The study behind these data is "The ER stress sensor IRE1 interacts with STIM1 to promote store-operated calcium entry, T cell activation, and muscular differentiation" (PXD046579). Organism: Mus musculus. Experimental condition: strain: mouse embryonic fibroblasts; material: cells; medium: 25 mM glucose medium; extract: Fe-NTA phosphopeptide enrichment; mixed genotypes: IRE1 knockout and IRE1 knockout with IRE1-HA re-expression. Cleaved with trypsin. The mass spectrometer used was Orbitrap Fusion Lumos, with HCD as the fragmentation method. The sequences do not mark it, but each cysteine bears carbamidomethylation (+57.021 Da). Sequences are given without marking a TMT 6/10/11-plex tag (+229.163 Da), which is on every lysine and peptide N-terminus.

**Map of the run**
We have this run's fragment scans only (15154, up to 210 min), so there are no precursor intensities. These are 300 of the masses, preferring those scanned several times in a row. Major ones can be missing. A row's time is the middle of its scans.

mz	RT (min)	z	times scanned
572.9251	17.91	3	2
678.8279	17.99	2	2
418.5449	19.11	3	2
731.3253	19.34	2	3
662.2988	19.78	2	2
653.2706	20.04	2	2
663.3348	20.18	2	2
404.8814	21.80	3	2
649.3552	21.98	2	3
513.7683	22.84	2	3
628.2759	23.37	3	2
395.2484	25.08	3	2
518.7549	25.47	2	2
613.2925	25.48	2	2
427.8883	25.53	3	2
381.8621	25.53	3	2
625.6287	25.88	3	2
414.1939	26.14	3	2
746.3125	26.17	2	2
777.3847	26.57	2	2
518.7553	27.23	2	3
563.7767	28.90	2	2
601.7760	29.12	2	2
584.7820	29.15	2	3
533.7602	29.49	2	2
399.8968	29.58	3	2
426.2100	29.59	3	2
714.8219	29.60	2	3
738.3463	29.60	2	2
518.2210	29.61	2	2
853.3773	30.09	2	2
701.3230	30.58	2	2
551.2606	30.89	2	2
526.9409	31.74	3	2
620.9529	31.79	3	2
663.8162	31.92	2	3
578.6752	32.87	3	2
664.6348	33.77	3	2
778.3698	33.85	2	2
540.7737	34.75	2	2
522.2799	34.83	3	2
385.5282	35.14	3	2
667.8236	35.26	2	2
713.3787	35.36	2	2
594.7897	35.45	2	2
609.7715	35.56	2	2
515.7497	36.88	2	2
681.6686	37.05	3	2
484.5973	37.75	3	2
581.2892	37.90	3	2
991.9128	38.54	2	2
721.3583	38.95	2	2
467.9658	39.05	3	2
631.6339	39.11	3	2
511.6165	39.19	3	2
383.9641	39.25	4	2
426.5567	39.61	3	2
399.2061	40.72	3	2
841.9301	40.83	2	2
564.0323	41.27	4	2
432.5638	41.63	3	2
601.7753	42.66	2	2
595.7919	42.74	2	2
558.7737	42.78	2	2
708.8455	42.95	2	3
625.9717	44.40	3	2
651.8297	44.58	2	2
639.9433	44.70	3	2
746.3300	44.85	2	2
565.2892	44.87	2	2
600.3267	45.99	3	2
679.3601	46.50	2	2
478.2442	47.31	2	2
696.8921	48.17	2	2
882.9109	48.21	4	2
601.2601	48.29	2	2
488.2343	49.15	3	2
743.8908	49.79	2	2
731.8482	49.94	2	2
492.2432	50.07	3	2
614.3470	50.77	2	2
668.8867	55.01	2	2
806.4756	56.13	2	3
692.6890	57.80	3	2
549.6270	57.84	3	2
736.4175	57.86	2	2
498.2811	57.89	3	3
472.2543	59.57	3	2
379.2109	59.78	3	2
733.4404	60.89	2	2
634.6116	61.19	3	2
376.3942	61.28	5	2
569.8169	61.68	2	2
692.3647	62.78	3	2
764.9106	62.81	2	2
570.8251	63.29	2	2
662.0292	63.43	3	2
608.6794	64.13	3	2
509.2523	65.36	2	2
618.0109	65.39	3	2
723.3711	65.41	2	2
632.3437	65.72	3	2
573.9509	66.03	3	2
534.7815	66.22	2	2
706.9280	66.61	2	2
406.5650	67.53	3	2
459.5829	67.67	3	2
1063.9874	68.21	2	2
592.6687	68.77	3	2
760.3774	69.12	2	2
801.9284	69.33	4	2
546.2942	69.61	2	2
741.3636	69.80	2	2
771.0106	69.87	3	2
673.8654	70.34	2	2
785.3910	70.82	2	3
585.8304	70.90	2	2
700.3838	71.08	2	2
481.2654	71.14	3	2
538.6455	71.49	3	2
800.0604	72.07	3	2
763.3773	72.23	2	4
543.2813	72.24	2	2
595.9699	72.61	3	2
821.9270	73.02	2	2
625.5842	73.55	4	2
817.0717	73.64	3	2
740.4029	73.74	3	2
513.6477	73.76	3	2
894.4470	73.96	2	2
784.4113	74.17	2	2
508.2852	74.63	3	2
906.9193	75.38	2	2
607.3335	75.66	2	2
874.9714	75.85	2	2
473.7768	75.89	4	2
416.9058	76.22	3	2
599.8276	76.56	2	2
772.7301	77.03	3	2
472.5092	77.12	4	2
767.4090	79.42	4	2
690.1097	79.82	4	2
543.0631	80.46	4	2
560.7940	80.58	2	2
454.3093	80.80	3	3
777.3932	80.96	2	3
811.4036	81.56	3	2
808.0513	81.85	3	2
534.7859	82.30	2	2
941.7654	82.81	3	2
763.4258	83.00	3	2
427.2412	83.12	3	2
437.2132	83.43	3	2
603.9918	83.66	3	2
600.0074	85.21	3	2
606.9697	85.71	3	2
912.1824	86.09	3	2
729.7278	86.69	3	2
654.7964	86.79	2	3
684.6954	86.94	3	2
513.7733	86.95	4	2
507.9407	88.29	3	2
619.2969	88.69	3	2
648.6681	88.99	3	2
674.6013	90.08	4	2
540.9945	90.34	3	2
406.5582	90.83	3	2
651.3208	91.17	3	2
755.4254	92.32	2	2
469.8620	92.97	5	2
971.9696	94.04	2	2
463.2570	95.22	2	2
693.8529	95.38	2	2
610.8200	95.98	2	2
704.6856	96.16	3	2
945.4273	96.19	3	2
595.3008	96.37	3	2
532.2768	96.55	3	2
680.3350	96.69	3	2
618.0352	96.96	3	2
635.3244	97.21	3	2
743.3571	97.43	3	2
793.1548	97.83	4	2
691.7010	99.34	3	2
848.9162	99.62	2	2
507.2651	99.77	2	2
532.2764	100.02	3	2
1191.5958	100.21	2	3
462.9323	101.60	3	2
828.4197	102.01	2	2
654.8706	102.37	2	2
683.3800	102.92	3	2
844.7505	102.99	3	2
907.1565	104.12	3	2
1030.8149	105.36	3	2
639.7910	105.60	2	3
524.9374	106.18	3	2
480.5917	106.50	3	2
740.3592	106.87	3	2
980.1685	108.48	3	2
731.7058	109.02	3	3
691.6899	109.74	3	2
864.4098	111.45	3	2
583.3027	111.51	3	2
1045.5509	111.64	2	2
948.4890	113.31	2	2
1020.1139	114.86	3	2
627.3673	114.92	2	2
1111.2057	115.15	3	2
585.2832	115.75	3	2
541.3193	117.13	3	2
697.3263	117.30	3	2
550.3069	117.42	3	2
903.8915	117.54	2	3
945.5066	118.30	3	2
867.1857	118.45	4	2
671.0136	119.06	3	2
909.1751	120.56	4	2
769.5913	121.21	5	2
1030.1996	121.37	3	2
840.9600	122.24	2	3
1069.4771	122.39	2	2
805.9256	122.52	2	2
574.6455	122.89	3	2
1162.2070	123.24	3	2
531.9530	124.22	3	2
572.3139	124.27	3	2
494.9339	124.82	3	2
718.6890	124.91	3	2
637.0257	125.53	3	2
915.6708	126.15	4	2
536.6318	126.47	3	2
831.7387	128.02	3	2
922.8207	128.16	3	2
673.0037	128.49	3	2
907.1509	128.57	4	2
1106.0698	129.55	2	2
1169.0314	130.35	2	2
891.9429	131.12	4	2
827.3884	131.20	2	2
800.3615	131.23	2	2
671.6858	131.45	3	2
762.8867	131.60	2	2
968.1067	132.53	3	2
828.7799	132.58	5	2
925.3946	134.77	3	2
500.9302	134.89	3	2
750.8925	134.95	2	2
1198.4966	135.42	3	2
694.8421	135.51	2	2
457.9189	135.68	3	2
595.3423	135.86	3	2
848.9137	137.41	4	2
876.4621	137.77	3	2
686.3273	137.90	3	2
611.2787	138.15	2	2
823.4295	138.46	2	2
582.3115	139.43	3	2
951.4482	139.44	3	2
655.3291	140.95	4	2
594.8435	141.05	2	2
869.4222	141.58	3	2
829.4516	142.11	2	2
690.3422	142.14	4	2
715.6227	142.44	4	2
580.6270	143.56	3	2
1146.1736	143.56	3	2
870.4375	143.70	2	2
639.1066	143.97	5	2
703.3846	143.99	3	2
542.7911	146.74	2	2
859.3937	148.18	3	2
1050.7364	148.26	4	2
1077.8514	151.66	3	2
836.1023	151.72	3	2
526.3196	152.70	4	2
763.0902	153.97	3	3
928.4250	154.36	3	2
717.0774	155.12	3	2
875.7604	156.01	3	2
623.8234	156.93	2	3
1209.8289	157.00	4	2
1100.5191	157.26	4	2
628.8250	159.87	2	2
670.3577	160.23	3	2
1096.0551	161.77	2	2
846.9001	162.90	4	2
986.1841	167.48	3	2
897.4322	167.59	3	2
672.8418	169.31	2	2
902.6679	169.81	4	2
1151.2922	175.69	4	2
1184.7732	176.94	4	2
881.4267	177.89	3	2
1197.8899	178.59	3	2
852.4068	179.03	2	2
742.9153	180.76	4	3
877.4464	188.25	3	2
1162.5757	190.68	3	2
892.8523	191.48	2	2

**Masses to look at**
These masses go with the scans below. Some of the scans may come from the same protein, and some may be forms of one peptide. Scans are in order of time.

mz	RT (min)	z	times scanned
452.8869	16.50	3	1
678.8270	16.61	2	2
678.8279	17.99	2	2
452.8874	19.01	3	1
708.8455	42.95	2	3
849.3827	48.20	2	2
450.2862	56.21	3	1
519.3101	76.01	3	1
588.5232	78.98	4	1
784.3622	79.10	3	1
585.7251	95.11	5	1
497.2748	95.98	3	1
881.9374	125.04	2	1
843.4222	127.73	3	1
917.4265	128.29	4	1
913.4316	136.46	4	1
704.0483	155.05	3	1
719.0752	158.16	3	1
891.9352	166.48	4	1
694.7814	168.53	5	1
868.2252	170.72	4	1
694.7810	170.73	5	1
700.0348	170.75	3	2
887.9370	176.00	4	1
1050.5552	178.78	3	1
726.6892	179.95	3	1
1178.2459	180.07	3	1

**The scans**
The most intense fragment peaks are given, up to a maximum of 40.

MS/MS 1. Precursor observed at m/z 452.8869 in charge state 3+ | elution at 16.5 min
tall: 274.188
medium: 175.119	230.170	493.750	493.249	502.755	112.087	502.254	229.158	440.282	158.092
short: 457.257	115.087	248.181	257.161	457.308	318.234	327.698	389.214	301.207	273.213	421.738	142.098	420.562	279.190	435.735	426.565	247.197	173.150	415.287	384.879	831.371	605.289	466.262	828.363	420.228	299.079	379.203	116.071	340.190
Annotation:
175.119: y1 +R
274.188: y2 +V
389.214: y3 +D
605.289: y5 +SE
301.207: b1 +A
457.308: b2 +R
229.158: b2^2
158.092: y1-17
257.161: y2-17
440.282: b2-17
327.698: b4-98^2
435.735: b6-98^2
493.249: b7-98^2
273.213: a1
420.228: parent-98^3
112.087: imm(R-17)
230.170: intact tag
420.562: parent-98^3 isotope
493.750: b7-98^2 isotope
Best hit: ARQS(ph)SEDVR
Certainty: 99%

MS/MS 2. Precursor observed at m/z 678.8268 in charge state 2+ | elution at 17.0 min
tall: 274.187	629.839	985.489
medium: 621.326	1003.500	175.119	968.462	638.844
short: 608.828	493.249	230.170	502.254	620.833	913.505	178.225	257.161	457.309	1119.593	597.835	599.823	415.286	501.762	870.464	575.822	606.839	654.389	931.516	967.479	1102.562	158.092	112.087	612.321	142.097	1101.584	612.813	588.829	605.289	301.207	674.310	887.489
Same neutral mass as scan 1, at another charge and at about the same time. Shared peaks include scan 1's b1, b2, y1, y2 and y5.
Annotation:
175.119: y1 +R
274.187: y2 +V
605.289: y5 +SED
301.207: b1 +A
457.309: b2 +R
158.092: y1-17
257.161: y2-17
674.310: y6-98
654.389: b4-98
870.464: b6-98
985.489: b7-98
493.249: b7-98^2
629.839: parent-98^2
112.087: imm(R-17)
230.170: intact tag
Best hit: ARQS(ph)SEDVR
Certainty: 98%

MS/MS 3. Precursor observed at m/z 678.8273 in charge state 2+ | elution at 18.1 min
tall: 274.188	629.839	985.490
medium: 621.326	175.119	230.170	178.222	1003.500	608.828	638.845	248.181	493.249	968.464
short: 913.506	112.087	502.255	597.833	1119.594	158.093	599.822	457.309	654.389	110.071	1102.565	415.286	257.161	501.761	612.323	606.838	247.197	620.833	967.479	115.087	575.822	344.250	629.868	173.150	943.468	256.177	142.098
Same precursor as scan 2. Recurring here: that scan's b2, y1 and y2.
Annotation:
175.119: y1 +R
274.188: y2 +V
457.309: b2 +AR
158.093: y1-17
256.177: y2-18
257.161: y2-17
654.389: b4-98
985.490: b7-98
493.249: b7-98^2
629.839: parent-98^2
112.087: imm(R-17)
230.170: intact tag
Best hit: ARQS(ph)SEDVR
Certainty: 80%
Competing matches: ARQSS(ph)EDVR, 20%
Too few site-determining ions to place the modification firmly.

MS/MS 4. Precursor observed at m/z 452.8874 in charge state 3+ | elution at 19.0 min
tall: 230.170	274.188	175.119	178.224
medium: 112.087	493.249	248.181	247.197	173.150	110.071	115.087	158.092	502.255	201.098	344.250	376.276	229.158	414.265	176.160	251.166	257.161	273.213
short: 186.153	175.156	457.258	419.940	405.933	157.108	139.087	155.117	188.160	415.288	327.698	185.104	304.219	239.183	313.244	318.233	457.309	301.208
Same neutral mass as scan 2, at another charge, but 2 min later. Recurring here: scan 2's b1, b2, y1 and y2.
Annotation:
175.119: y1 +R
274.188: y2 +V
301.208: b1 +A
457.309: b2 +R
229.158: b2^2
157.108: y1-18
158.092: y1-17
257.161: y2-17
327.698: b4-98^2
493.249: b7-98^2
273.213: a1
112.087: imm(R-17)
230.170: intact tag
Best hit: ARQS(ph)SEDVR
Certainty: 75%
Competing matches: ARQSS(ph)EDVR, 25%
Too few site-determining ions to place the modification firmly.

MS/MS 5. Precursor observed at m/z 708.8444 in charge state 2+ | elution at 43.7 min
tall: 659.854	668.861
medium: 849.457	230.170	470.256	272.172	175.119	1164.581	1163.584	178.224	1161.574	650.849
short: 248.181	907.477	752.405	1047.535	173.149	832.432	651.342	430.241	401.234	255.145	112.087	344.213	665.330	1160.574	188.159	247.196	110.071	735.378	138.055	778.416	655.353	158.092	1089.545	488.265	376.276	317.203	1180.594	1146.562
Annotation:
175.119: y1 +R
430.241: y4 +PAS
655.353: y7 +PGA
752.405: y8 +P
849.457: y9 +P
344.213: b1 +N
401.234: b2 +G
158.092: y1-17
735.378: y8-17
832.432: y9-17
470.256: b3-98
659.854: parent-98^2
112.087: imm(R-17)
230.170: intact tag
Best hit: NGS(ph)PPPGAPASR
Certainty: 99%

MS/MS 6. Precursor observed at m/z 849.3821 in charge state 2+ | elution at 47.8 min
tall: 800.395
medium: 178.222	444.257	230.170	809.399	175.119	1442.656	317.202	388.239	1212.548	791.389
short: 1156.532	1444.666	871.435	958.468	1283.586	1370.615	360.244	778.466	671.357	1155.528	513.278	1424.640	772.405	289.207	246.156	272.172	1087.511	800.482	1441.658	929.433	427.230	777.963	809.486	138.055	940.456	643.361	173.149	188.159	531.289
Annotation:
175.119: y1 +R
246.156: y2 +A
444.257: y4 +PT
317.202: b1 +S
388.239: b2 +A
671.357: b5 +GPE
800.395: b6 +E
871.435: b7 +A
958.468: b8 +S
1087.511: b9 +E
427.230: y4-17
513.278: y5-98
929.433: y9-98
1155.528: y11-98
1212.548: y12-98
1283.586: y13-98
940.456: b8-18
1156.532: b10-98
289.207: a1
360.244: a2
643.361: a5
772.405: a6
230.170: intact tag
Best hit: SAGPEEASES(ph)PTAR
Certainty: 99%

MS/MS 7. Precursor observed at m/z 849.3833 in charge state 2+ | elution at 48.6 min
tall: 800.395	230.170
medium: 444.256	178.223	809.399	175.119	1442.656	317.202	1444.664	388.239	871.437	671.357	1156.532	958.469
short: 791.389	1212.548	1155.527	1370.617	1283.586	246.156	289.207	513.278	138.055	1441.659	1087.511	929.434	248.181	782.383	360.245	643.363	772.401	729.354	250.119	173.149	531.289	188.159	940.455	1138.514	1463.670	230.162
Same precursor as scan 6. Recurring here: that scan's b5, b6, b7, b8, b9, y1, y2 and y4.
Annotation:
175.119: y1 +R
246.156: y2 +A
444.256: y4 +PT
317.202: b1 +S
388.239: b2 +A
671.357: b5 +GPE
800.395: b6 +E
871.437: b7 +A
958.469: b8 +S
1087.511: b9 +E
513.278: y5-98
729.354: y7-98
929.434: y9-98
1155.527: y11-98
1212.548: y12-98
1283.586: y13-98
782.383: b6-18
940.455: b8-18
1156.532: b10-98
289.207: a1
360.245: a2
643.363: a5
772.401: a6
230.170: intact tag
Best hit: SAGPEEASES(ph)PTAR
Certainty: 98%

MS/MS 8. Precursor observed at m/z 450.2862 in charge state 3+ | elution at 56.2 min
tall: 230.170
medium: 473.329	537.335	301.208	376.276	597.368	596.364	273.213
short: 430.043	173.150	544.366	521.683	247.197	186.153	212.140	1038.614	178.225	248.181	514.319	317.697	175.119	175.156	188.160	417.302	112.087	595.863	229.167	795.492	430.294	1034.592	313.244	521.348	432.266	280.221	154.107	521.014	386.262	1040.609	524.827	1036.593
Annotation:
376.276: y1 +K
473.329: y2 +P
795.492: y5 +PPQ
524.827: y7^2 +PR
301.208: b1 +A
537.335: b3-17
317.697: b4-17^2
273.213: a1
112.087: imm(R-17)
230.170: intact tag
Best hit: APRPPQPK
Certainty: 99%

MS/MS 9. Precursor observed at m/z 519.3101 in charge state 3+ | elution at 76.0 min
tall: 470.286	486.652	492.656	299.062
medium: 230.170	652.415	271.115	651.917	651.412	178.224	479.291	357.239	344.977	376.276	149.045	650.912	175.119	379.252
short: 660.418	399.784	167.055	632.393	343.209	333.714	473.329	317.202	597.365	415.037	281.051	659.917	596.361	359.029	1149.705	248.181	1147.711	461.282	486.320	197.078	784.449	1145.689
Annotation:
376.276: y1 +K
632.393: y4 +GAQ
486.320: y2-18
357.239: b3-98^2
486.652: parent-98^3
230.170: intact tag
Best hit: KGS(ph)LGAQK
Certainty: 90%

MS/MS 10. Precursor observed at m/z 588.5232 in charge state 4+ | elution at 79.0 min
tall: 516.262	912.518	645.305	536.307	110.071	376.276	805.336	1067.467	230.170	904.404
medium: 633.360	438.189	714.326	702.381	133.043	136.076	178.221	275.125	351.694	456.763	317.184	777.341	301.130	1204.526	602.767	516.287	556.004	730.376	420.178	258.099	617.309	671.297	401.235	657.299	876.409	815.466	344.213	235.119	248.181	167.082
Annotation:
376.276: y1 +K
536.307: y2 +C
633.360: y3 +P
317.184: y3^2
344.213: b1 +N
401.235: b2 +G
516.262: b3 +D
645.305: b4 +E
805.336: b5 +C
904.404: b6 +V
1067.467: b7 +Y
1204.526: b8 +H
602.767: b8^2
671.297: b9^2 +H
702.381: y4-98
351.694: y4-98^2
815.466: y5-98
912.518: y6-98
456.763: y6-98^2
617.309: a4
777.341: a5
876.409: a6
235.119: internal-HP
275.125: internal-HH
301.130: internal-YH
438.189: internal-YHH
110.071: imm(H)
133.043: imm(C(cam))
136.076: imm(Y)
230.170: intact tag
Best hit: NGDECVYHHPIS(ph)PCK
Certainty: 99%

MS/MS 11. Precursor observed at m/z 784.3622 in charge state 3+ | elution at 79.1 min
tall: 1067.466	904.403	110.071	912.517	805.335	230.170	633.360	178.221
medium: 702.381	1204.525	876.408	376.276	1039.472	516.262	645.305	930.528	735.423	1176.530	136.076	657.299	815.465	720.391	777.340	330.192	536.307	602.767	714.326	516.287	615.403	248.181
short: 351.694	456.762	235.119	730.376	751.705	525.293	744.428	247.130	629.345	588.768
Same neutral mass as scan 10, in a different charge state and at about the same time. Shared peaks include scan 10's b5, b6, b7, b8, b8^2, y1, y2 and y3.
Annotation:
376.276: y1 +K
536.307: y2 +C
633.360: y3 +P
516.262: b3 +NGD
645.305: b4 +E
805.335: b5 +C
904.403: b6 +V
1067.466: b7 +Y
1204.525: b8 +H
602.767: b8^2
702.381: y4-98
351.694: y4-98^2
815.465: y5-98
912.517: y6-98
456.762: y6-98^2
525.293: y7-98^2
777.340: a5
876.408: a6
1039.472: a7
1176.530: a8
751.705: parent-98^3
235.119: internal-HP
110.071: imm(H)
136.076: imm(Y)
230.170: intact tag
Best hit: NGDECVYHHPIS(ph)PCK
Certainty: 99%

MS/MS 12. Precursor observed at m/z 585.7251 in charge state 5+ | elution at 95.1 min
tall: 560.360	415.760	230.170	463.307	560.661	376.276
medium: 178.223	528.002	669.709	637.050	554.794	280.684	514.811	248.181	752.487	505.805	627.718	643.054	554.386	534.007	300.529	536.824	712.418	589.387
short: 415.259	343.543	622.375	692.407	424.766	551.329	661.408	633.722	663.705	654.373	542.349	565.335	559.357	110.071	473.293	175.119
Annotation:
376.276: y1 +K
463.307: y2 +S
560.360: y3 +P
280.684: y3^2
661.408: y4 +T
424.766: b4^2
473.293: b5^2 +P
560.661: b9^3
669.709: b12^3 +PTE
542.349: y3-18
415.760: b4-18^2
514.811: b6-98^2
554.794: b6-18^2
554.386: internal-PVK
752.487: internal-PVKPT
230.170: intact tag
Best hit: SSKSPT(ph)PVKPTEPCTPSK
Certainty: 50%
Competing matches: SSKS(ph)PTPVKPTEPCTPSK, 35%
Too few site-determining ions to place the modification firmly.

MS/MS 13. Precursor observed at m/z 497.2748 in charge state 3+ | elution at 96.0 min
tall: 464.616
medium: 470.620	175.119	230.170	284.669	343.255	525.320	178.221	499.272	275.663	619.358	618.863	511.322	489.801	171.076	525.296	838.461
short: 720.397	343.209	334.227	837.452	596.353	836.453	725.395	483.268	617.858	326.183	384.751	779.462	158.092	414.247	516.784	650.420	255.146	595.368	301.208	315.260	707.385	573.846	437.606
Annotation:
175.119: y1 +R
343.209: y3 +PA
414.247: y4 +A
343.255: b1 +L
334.227: b4^2 +PAR
158.092: y1-17
326.183: y3-17
483.268: y5-98
596.353: y6-98
725.395: y7-98
525.296: y10-98^2
650.420: b4-17
779.462: b5-17
489.801: b7-98^2
525.320: b8-98^2
573.846: b9-98^2
315.260: a1
464.616: parent-98^3
230.170: intact tag
Best hit: LPARELS(ph)APAR
Certainty: 99%

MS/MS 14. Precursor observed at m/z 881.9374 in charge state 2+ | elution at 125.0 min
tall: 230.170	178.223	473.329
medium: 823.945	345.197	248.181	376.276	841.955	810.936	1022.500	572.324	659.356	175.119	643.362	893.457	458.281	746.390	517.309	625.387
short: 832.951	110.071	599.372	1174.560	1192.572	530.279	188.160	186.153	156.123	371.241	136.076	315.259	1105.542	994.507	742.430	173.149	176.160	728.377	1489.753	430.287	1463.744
Annotation:
376.276: y1 +K
473.329: y2 +P
345.197: b1 +D
458.281: b2 +L
572.324: b3 +N
659.356: b4 +S
746.390: b5 +S
893.457: b6 +F
1022.500: b7 +E
728.377: b5-18
1105.542: b8-18
1192.572: b9-98
430.287: a2
994.507: a7
832.951: parent-98^2
230.170: intact tag
Best hit: DLNSSFETS(ph)PK
Certainty: 90%
Competing matches: DLNSSFET(ph)SPK, 10%
Too few site-determining ions to place the modification firmly.

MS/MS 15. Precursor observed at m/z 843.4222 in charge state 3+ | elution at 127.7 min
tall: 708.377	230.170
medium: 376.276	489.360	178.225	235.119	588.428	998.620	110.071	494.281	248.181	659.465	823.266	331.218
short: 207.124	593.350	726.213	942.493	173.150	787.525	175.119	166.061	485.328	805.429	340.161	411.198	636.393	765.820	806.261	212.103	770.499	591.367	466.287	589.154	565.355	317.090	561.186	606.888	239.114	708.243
Annotation:
376.276: y1 +K
489.360: y2 +L
588.428: y3 +V
659.465: y4 +A
787.525: y5 +Q
998.620: y7 +PN
331.218: b1 +T
494.281: b2 +Y
593.350: b3 +V
708.377: b4 +D
805.429: b5 +P
942.493: b6 +H
765.820: b10^2
770.499: y5-17
466.287: a2
565.355: a3
207.124: internal-PH-28
212.103: internal-PN
235.119: internal-PH
239.114: internal-HT
340.161: internal-PNQ
411.198: internal-PNQA
589.154: internal-TY(ph)ED
708.243: internal-PHTY(ph)E
823.266: internal-PHTY(ph)ED
110.071: imm(H)
230.170: intact tag
Best hit: TYVDPHTY(ph)EDPNQAVLK
Certainty: 65%
Competing matches: TYVDPHT(ph)YEDPNQAVLK, 35%
Too few site-determining ions to place the modification firmly.

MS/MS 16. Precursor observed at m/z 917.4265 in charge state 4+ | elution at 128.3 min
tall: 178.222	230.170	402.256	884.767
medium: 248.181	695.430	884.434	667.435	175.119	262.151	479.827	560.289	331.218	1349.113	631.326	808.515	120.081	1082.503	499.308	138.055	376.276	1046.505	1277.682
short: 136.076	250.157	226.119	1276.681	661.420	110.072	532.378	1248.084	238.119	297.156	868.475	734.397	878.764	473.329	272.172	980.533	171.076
Annotation:
175.119: y1 +R
532.378: y2 +K
661.420: y3 +E
331.218: b1 +T
402.256: b2 +A
499.308: b3 +P
695.430: b5 +PV
808.515: b6 +L
667.435: a5
136.076: imm(Y)
230.170: intact tag
Best hit: TAPPVLPTGYDSEEEEESRPM(ox)S(ph)YDEKR
Certainty: 20%
Competing matches: TAPPVLPTGY(ph)DSEEEEESRPM(ox)SYDEKR, 15%; TAPPVLPTGYDS(ph)EEEEESRPM(ox)SYDEKR, 15%; TAPPVLPTGYDSEEEEES(ph)RPM(ox)SYDEKR, 15%
Too few site-determining ions to place the modification firmly.

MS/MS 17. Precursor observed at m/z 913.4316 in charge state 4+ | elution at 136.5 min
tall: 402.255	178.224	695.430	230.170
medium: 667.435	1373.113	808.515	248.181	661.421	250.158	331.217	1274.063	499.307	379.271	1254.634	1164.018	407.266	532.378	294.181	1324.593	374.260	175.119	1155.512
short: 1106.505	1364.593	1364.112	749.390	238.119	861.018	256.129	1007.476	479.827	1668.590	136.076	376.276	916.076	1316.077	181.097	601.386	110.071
Annotation:
175.119: y1 +R
532.378: y2 +K
661.421: y3 +E
1254.634: y8
749.390: y10^2 +SR
1007.476: y14^2
331.217: b1 +T
402.255: b2 +A
499.307: b3 +P
695.430: b5 +PV
808.515: b6 +L
1106.505: y16-98^2
1164.018: y17-98^2
1274.063: y19-98^2
1324.593: y20-98^2
1373.113: y21-98^2
374.260: a2
667.435: a5
238.119: internal-PTG-18
256.129: internal-PTG
294.181: internal-PPV
407.266: internal-PPVL
136.076: imm(Y)
230.170: intact tag
Best hit: TAPPVLPTGYDS(ph)EEEEESRPMSYDEKR
Certainty: 95%

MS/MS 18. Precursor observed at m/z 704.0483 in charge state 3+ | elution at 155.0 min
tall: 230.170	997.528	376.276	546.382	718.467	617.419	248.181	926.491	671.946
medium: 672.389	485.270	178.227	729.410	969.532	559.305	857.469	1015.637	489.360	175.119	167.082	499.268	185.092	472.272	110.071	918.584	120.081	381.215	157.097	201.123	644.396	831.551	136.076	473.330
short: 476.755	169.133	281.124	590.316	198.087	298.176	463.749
Annotation:
376.276: y1 +K
489.360: y2 +L
546.382: y3 +G
617.419: y4 +A
718.467: y5 +T
831.551: y6 +L
918.584: y7 +S
1015.637: y8 +P
472.272: b2 +NQ
559.305: b3 +S
672.389: b4 +L
729.410: b5 +G
857.469: b6 +Q
926.491: b7-98
997.528: b8-98
644.396: a4
157.097: internal-PS-28
167.082: internal-PS-18
185.092: internal-PS
201.123: internal-SL
298.176: internal-PSL
230.170: intact tag
Best hit: NQSLGQS(ph)APSLTAGLK
Certainty: 99%

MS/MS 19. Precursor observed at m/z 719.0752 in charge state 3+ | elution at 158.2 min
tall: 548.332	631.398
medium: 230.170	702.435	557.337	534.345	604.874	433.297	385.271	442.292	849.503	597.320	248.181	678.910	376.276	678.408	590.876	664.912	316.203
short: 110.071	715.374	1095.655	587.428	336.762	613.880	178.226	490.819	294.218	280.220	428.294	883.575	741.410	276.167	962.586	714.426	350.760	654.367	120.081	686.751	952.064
Annotation:
376.276: y1 +K
433.297: y2 +G
534.345: y3 +T
631.398: y4 +P
316.203: y4^2
702.435: y5 +A
849.503: y6 +F
962.586: y7 +I
587.428: b1 +K
294.218: b1^2
350.760: b2^2 +L
597.320: b6^2
385.271: b3-98^2
883.575: b4-98
442.292: b4-98^2
490.819: b5-98^2
1095.655: b6-98
548.332: b6-98^2
604.874: b7-98^2
678.408: b8-98^2
120.081: imm(F)
230.170: intact tag
678.910: b8-98^2 isotope
Best hit: KLS(ph)NPDIFAPTGK
Certainty: 99%

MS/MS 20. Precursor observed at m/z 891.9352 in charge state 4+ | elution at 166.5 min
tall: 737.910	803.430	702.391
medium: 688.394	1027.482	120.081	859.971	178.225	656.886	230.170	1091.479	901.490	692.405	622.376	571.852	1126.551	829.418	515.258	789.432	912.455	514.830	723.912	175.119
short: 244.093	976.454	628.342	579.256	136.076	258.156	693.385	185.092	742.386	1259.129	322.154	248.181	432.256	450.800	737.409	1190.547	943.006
Annotation:
175.119: y1 +R
322.154: y2 +M(ox)
579.256: y4 +QE
450.800: b4^2
514.830: b5^2 +Q
571.852: b6^2 +N
622.376: b7^2 +T
702.391: b8^2 +C
737.910: b9^2 +A
803.430: b10^2 +M
859.971: b11^2 +L
258.156: y2-64
515.258: y4-64
628.342: y5-64
742.386: y6-64
829.418: y7-64
976.454: y8-64
1091.479: y9-64
1190.547: y10-64
693.385: b8-18^2
901.490: b12-18^2
244.093: internal-NE
120.081: imm(F)
230.170: intact tag
Best hit: LKEAQNTCAMLTTFNEVDM(ox)SNIQEM(ox)R
Certainty: 90%

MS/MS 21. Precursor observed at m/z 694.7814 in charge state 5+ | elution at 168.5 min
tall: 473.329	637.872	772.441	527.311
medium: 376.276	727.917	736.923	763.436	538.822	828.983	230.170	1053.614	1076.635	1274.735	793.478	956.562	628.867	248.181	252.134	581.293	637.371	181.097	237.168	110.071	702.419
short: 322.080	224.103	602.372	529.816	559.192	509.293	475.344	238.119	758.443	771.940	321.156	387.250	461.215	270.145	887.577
Annotation:
376.276: y1 +K
473.329: y2 +P
237.168: y2^2
602.372: y3 +E
956.562: y7
1053.614: y8 +P
527.311: y8^2
387.250: b3^2 +KAD
1076.635: b6 +TTT
538.822: b6^2
1274.735: b8 +PT
637.872: b8^2
736.923: b10^2 +PT
772.441: b11^2 +A
828.983: b12^2 +I
529.816: b6-18^2
628.867: b8-18^2
727.917: b10-18^2
763.436: b11-18^2
252.134: internal-PPG
270.145: internal-PTA
322.080: internal-PGS(ph)
581.293: internal-PPGSLE
230.170: intact tag
Best hit: KADTTTPTPTAILAPGS(ph)PASPPGSLEPK
Certainty: 55%
Competing matches: KADTTTPTPTAILAPGSPAS(ph)PPGSLEPK, 35%
Too few site-determining ions to place the modification firmly.

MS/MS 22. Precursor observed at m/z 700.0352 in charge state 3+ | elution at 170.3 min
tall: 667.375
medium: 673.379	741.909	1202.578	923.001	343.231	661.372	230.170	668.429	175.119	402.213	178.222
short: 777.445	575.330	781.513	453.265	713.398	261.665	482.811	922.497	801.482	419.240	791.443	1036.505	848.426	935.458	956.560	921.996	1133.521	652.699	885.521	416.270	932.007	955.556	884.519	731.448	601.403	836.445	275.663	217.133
Annotation:
175.119: y1 +R
419.240: y3 +PF
575.330: y5 +GV
848.426: y8 +GSE
935.458: y9 +S
1036.505: y10 +T
416.270: b2 +VS
343.231: b4^2 +IR
402.213: y3-17
1202.578: y12-98
836.445: y16-98^2
668.429: b4-17
781.513: b5-17
482.811: b7-98^2
713.398: b12-98^2
741.909: b13-98^2
791.443: b14-98^2
667.375: parent-98^3
230.170: intact tag
Best hit: VSIRLPS(ph)TSGSEGVPFR
Certainty: 99%

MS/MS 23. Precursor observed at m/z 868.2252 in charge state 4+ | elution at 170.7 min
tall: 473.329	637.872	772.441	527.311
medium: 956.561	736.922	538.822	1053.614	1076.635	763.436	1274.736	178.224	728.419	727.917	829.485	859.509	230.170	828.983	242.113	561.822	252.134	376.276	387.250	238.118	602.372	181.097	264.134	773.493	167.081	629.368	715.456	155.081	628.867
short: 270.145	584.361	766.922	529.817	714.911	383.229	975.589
Annotation:
376.276: y1 +K
473.329: y2 +P
602.372: y3 +E
715.456: y4 +L
859.509: y6 +GS
956.561: y7 +P
1053.614: y8 +P
527.311: y8^2
773.493: b3 +KAD
387.250: b3^2
975.589: b5 +TT
1076.635: b6 +T
538.822: b6^2
1274.736: b8 +PT
637.872: b8^2
736.922: b10^2 +PT
772.441: b11^2 +A
828.983: b12^2 +I
584.361: y3-18
561.822: y9-98^2
529.817: b6-18^2
628.867: b8-18^2
727.917: b10-18^2
763.436: b11-18^2
155.081: internal-PG
242.113: internal-PGS
252.134: internal-PPG
270.145: internal-PTA
383.229: internal-PTAI
230.170: intact tag
629.368: b8-18^2 isotope
728.419: b10-18^2 isotope
829.485: b12^2 isotope
Best hit: KADTTTPTPTAILAPGSPAS(ph)PPGSLEPK
Certainty: 70%
Competing matches: KADTTTPTPTAILAPGS(ph)PASPPGSLEPK, 30%
Too few site-determining ions to place the modification firmly.

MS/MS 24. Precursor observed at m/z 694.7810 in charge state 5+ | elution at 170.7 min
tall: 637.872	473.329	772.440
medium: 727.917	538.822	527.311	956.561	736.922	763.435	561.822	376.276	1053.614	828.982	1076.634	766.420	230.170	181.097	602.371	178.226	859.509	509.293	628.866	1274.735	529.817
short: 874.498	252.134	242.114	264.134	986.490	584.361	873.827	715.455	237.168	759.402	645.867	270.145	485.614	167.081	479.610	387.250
Annotation:
376.276: y1 +K
473.329: y2 +P
237.168: y2^2
602.371: y3 +E
715.455: y4 +L
859.509: y6 +GS
956.561: y7 +P
1053.614: y8 +P
527.311: y8^2
387.250: b3^2 +KAD
1076.634: b6 +TTT
538.822: b6^2
1274.735: b8 +PT
637.872: b8^2
736.922: b10^2 +PT
772.440: b11^2 +A
828.982: b12^2 +I
584.361: y3-18
561.822: y9-98^2
645.867: y11-98^2
766.420: y14-98^2
529.817: b6-18^2
628.866: b8-18^2
727.917: b10-18^2
763.435: b11-18^2
242.114: internal-PGS
252.134: internal-PPG
270.145: internal-PTA
230.170: intact tag
Best hit: KADTTTPTPTAILAPGSPAS(ph)PPGSLEPK
Certainty: 95%

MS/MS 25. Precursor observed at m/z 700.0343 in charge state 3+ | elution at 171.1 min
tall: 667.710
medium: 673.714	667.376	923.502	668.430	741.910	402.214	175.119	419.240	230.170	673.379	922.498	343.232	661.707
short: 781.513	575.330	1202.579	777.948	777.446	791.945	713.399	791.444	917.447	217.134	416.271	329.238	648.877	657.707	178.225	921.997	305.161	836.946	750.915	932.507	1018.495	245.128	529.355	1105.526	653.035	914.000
Same precursor as scan 22. A modification may sit on another residue here, which would move the fragments between the two sites. Recurring here: scan 22's b2, b4^2, y1, y3 and y5.
Annotation:
175.119: y1 +R
419.240: y3 +PF
575.330: y5 +GV
329.238: b1 +V
416.271: b2 +S
529.355: b3 +I
343.232: b4^2 +R
305.161: y2-17
402.214: y3-17
917.447: y9-98
1018.495: y10-98
1105.526: y11-98
1202.579: y12-98
668.430: b4-17
781.513: b5-17
648.877: b11-98^2
713.399: b12-98^2
741.910: b13-98^2
791.444: b14-98^2
667.376: parent-98^3
217.134: internal-PF-28
245.128: internal-PF
230.170: intact tag
791.945: b14-98^2 isotope
Best hit: VSIRLPSTSGS(ph)EGVPFR
Certainty: 60%
Competing matches: VSIRLPSTS(ph)GSEGVPFR, 35%
Too few site-determining ions to place the modification firmly.

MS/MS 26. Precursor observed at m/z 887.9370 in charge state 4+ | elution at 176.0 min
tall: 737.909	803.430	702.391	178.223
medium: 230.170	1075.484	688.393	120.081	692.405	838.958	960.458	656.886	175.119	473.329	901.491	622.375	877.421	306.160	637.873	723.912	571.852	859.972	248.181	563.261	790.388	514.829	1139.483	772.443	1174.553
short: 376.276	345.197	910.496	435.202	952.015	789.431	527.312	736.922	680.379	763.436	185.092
Against scan 20, the neutral mass is about 15.99 Da lighter. The peaks in common include scan 20's b5^2, b6^2, b7^2, b8^2, b9^2, b10^2, b11^2 and y1. Moved by the same mass: scan 20's y2 to 306.160, y4 to 563.261.
Annotation:
175.119: y1 +R
306.160: y2 +M
435.202: y3 +E
563.261: y4 +Q
790.388: y6 +NI
877.421: y7 +S
1139.483: y9 +DM(ox)
514.829: b5^2
571.852: b6^2 +N
622.375: b7^2 +T
702.391: b8^2 +C
737.909: b9^2 +A
803.430: b10^2 +M
859.972: b11^2 +L
910.496: b12^2 +T
960.458: y8-64
1075.484: y9-64
1174.553: y10-64
901.491: b12-18^2
952.015: b13-18^2
120.081: imm(F)
230.170: intact tag
Best hit: LKEAQNTCAMLTTFNEVDM(ox)SNIQEMR
Certainty: 99%

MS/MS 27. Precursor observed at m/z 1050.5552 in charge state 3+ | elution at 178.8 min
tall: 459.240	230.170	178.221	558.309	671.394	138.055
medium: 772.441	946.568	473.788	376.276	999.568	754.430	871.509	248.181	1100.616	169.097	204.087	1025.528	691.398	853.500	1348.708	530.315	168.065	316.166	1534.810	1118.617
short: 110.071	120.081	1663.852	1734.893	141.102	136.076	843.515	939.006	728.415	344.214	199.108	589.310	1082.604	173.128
Annotation:
376.276: y1 +K
691.398: y3 +WE
946.568: y5 +VR
473.788: y5^2
1118.617: y7 +GD
1348.708: y9 +TE
1534.810: y11 +SV
1663.852: y12 +E
1734.893: y13 +A
1025.528: y16^2 +PAF
344.214: b1 +N
459.240: b2 +D
558.309: b3 +V
671.394: b4 +I
772.441: b5 +T
871.509: b6 +V
999.568: b7 +Q
1100.616: b8 +T
754.430: b5-18
853.500: b6-18
1082.604: b8-18
530.315: a3
843.515: a6
141.102: internal-PA-28
169.097: internal-PA
199.108: internal-TP
316.166: internal-PAF
120.081: imm(F)
230.170: intact tag
Best hit: NDVITVQTPAFAESVTEGDVRWEK
Certainty: 99%

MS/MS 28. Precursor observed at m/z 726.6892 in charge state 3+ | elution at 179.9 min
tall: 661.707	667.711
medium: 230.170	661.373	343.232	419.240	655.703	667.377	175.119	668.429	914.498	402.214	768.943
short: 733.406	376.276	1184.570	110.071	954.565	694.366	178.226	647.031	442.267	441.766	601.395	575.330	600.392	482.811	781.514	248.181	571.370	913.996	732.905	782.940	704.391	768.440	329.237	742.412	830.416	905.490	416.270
Compared with scan 22, this peptide measures about 79.96 Da heavier. Recurring here: that scan's b2, b4^2, y1, y3 and y5.
Annotation:
175.119: y1 +R
419.240: y3 +PF
575.330: y5 +GV
329.237: b1 +V
416.270: b2 +S
343.232: b4^2 +IR
402.214: y3-17
830.416: y8-98
668.429: b4-17
781.514: b5-17
482.811: b7-98^2
230.170: intact tag
Best hit: VSIRLPS(ph)TSGS(ph)EGVPFR
Certainty: 60%
Competing matches: VSIRLPS(ph)TS(ph)GSEGVPFR, 15%; VSIRLPS(ph)T(ph)SGSEGVPFR, 10%; VSIRLPSTS(ph)GS(ph)EGVPFR, 5%
Too few site-determining ions to place the modification firmly.

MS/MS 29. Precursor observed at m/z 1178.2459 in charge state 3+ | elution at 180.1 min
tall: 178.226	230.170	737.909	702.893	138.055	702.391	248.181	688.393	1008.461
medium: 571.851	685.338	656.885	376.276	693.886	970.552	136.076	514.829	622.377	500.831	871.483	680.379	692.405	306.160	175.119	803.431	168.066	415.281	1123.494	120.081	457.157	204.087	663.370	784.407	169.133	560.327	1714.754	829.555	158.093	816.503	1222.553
Against scan 26, this peptide measures about 16.00 Da lighter. Shared peaks include scan 26's b5^2, b6^2, b7^2, b8^2, b9^2, b10^2, y1 and y2. Moved by the same mass: scan 26's y9 to 1123.494.
Annotation:
175.119: y1 +R
306.160: y2 +M
1008.461: y8
1123.494: y9 +D
1222.553: y10 +V
829.555: b3 +LKE
415.281: b3^2
514.829: b5^2 +AQ
571.851: b6^2 +N
622.377: b7^2 +T
702.391: b8^2 +C
737.909: b9^2 +A
803.431: b10^2 +M
158.093: y1-17
120.081: imm(F)
230.170: intact tag
702.893: b8^2 isotope
Best hit: LKEAQNTCAMLTTFNEVDMSNIQEMR
Certainty: 90%

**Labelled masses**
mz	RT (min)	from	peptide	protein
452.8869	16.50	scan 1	ARQS(ph)SEDVR	Epha2
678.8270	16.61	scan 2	ARQS(ph)SEDVR	Epha2
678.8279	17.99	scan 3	ARQS(ph)SEDVR (site uncertain)	Epha2
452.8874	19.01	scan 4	ARQS(ph)SEDVR (site uncertain)	Epha2
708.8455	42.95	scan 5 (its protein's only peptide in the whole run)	NGS(ph)PPPGAPASR	Tsc22d4 (rests on one peptide)
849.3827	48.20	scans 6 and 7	SAGPEEASES(ph)PTAR	Bcorl1
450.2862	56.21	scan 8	APRPPQPK	Brd2
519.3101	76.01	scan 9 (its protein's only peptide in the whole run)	KGS(ph)LGAQK	Arfgap3 (rests on one peptide)
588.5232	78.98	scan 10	NGDECVYHHPIS(ph)PCK	Zc3h14
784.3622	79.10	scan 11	NGDECVYHHPIS(ph)PCK	Zc3h14
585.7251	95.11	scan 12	SSKSPT(ph)PVKPTEPCTPSK (site uncertain)	Bcorl1
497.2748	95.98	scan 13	LPARELS(ph)APAR	Iscu
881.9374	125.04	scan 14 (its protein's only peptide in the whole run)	DLNSSFETS(ph)PK (site uncertain)	Vrk3 (rests on one peptide)
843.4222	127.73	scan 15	TYVDPHTY(ph)EDPNQAVLK (site uncertain)	Epha2
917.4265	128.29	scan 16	TAPPVLPTGYDSEEEEESRPM(ox)S(ph)YDEKR (only a guess)	Brd2, if the peptide is right
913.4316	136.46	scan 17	TAPPVLPTGYDS(ph)EEEEESRPMSYDEKR	Brd2
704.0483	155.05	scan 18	NQSLGQS(ph)APSLTAGLK	Mast2
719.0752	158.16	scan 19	KLS(ph)NPDIFAPTGK	Mast2
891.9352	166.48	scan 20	LKEAQNTCAMLTTFNEVDM(ox)SNIQEM(ox)R	Dlst
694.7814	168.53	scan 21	KADTTTPTPTAILAPGS(ph)PASPPGSLEPK (site uncertain)	Brd2
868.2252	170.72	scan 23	KADTTTPTPTAILAPGSPAS(ph)PPGSLEPK (site uncertain)	Brd2
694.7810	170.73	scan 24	KADTTTPTPTAILAPGSPAS(ph)PPGSLEPK	Brd2
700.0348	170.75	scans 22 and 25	VSIRLPS(ph)TSGSEGVPFR	Epha2
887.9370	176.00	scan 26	LKEAQNTCAMLTTFNEVDM(ox)SNIQEMR	Dlst
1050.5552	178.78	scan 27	NDVITVQTPAFAESVTEGDVRWEK	Dlst
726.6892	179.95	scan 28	VSIRLPS(ph)TSGS(ph)EGVPFR (site uncertain)	Epha2
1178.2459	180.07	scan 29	LKEAQNTCAMLTTFNEVDMSNIQEMR	Dlst

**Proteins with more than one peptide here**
- Scans 1, 2, 3, 4, 15, 22, 25 and 28: 3 peptides of Ephrin type-A receptor 2 (Epha2, Q03145). These scans cover residues 568-576, 588-604 and 892-908 of its 977 residues.
- Scans 6, 7 and 12: 2 peptides of BCL-6 corepressor-like protein 1 (Bcorl1, A2AQH4). These scans cover residues 1445-1462 and 1465-1478 of its 1781 residues.
- Scans 8, 17, 21, 23 and 24: 3 peptides of Bromodomain-containing protein 2 (Brd2, Q7JJ13). These scans cover residues 281-308, 576-583 and 620-646 of its 798 residues. Scan 16 may belong here too.
- Scans 18 and 19: 2 peptides of Microtubule-associated serine/threonine-protein kinase 2 (Mast2, Q60592). These scans cover residues 12-24 and 82-97 of its 1734 residues.
- Scans 20, 26, 27 and 29: 2 peptides of Dihydrolipoyllysine-residue succinyltransferase component of 2-oxoglutarate dehydrogenase complex, mitochondrial (Dlst, Q9D2G2). These scans cover residues 69-92 and 239-264 of its 454 residues.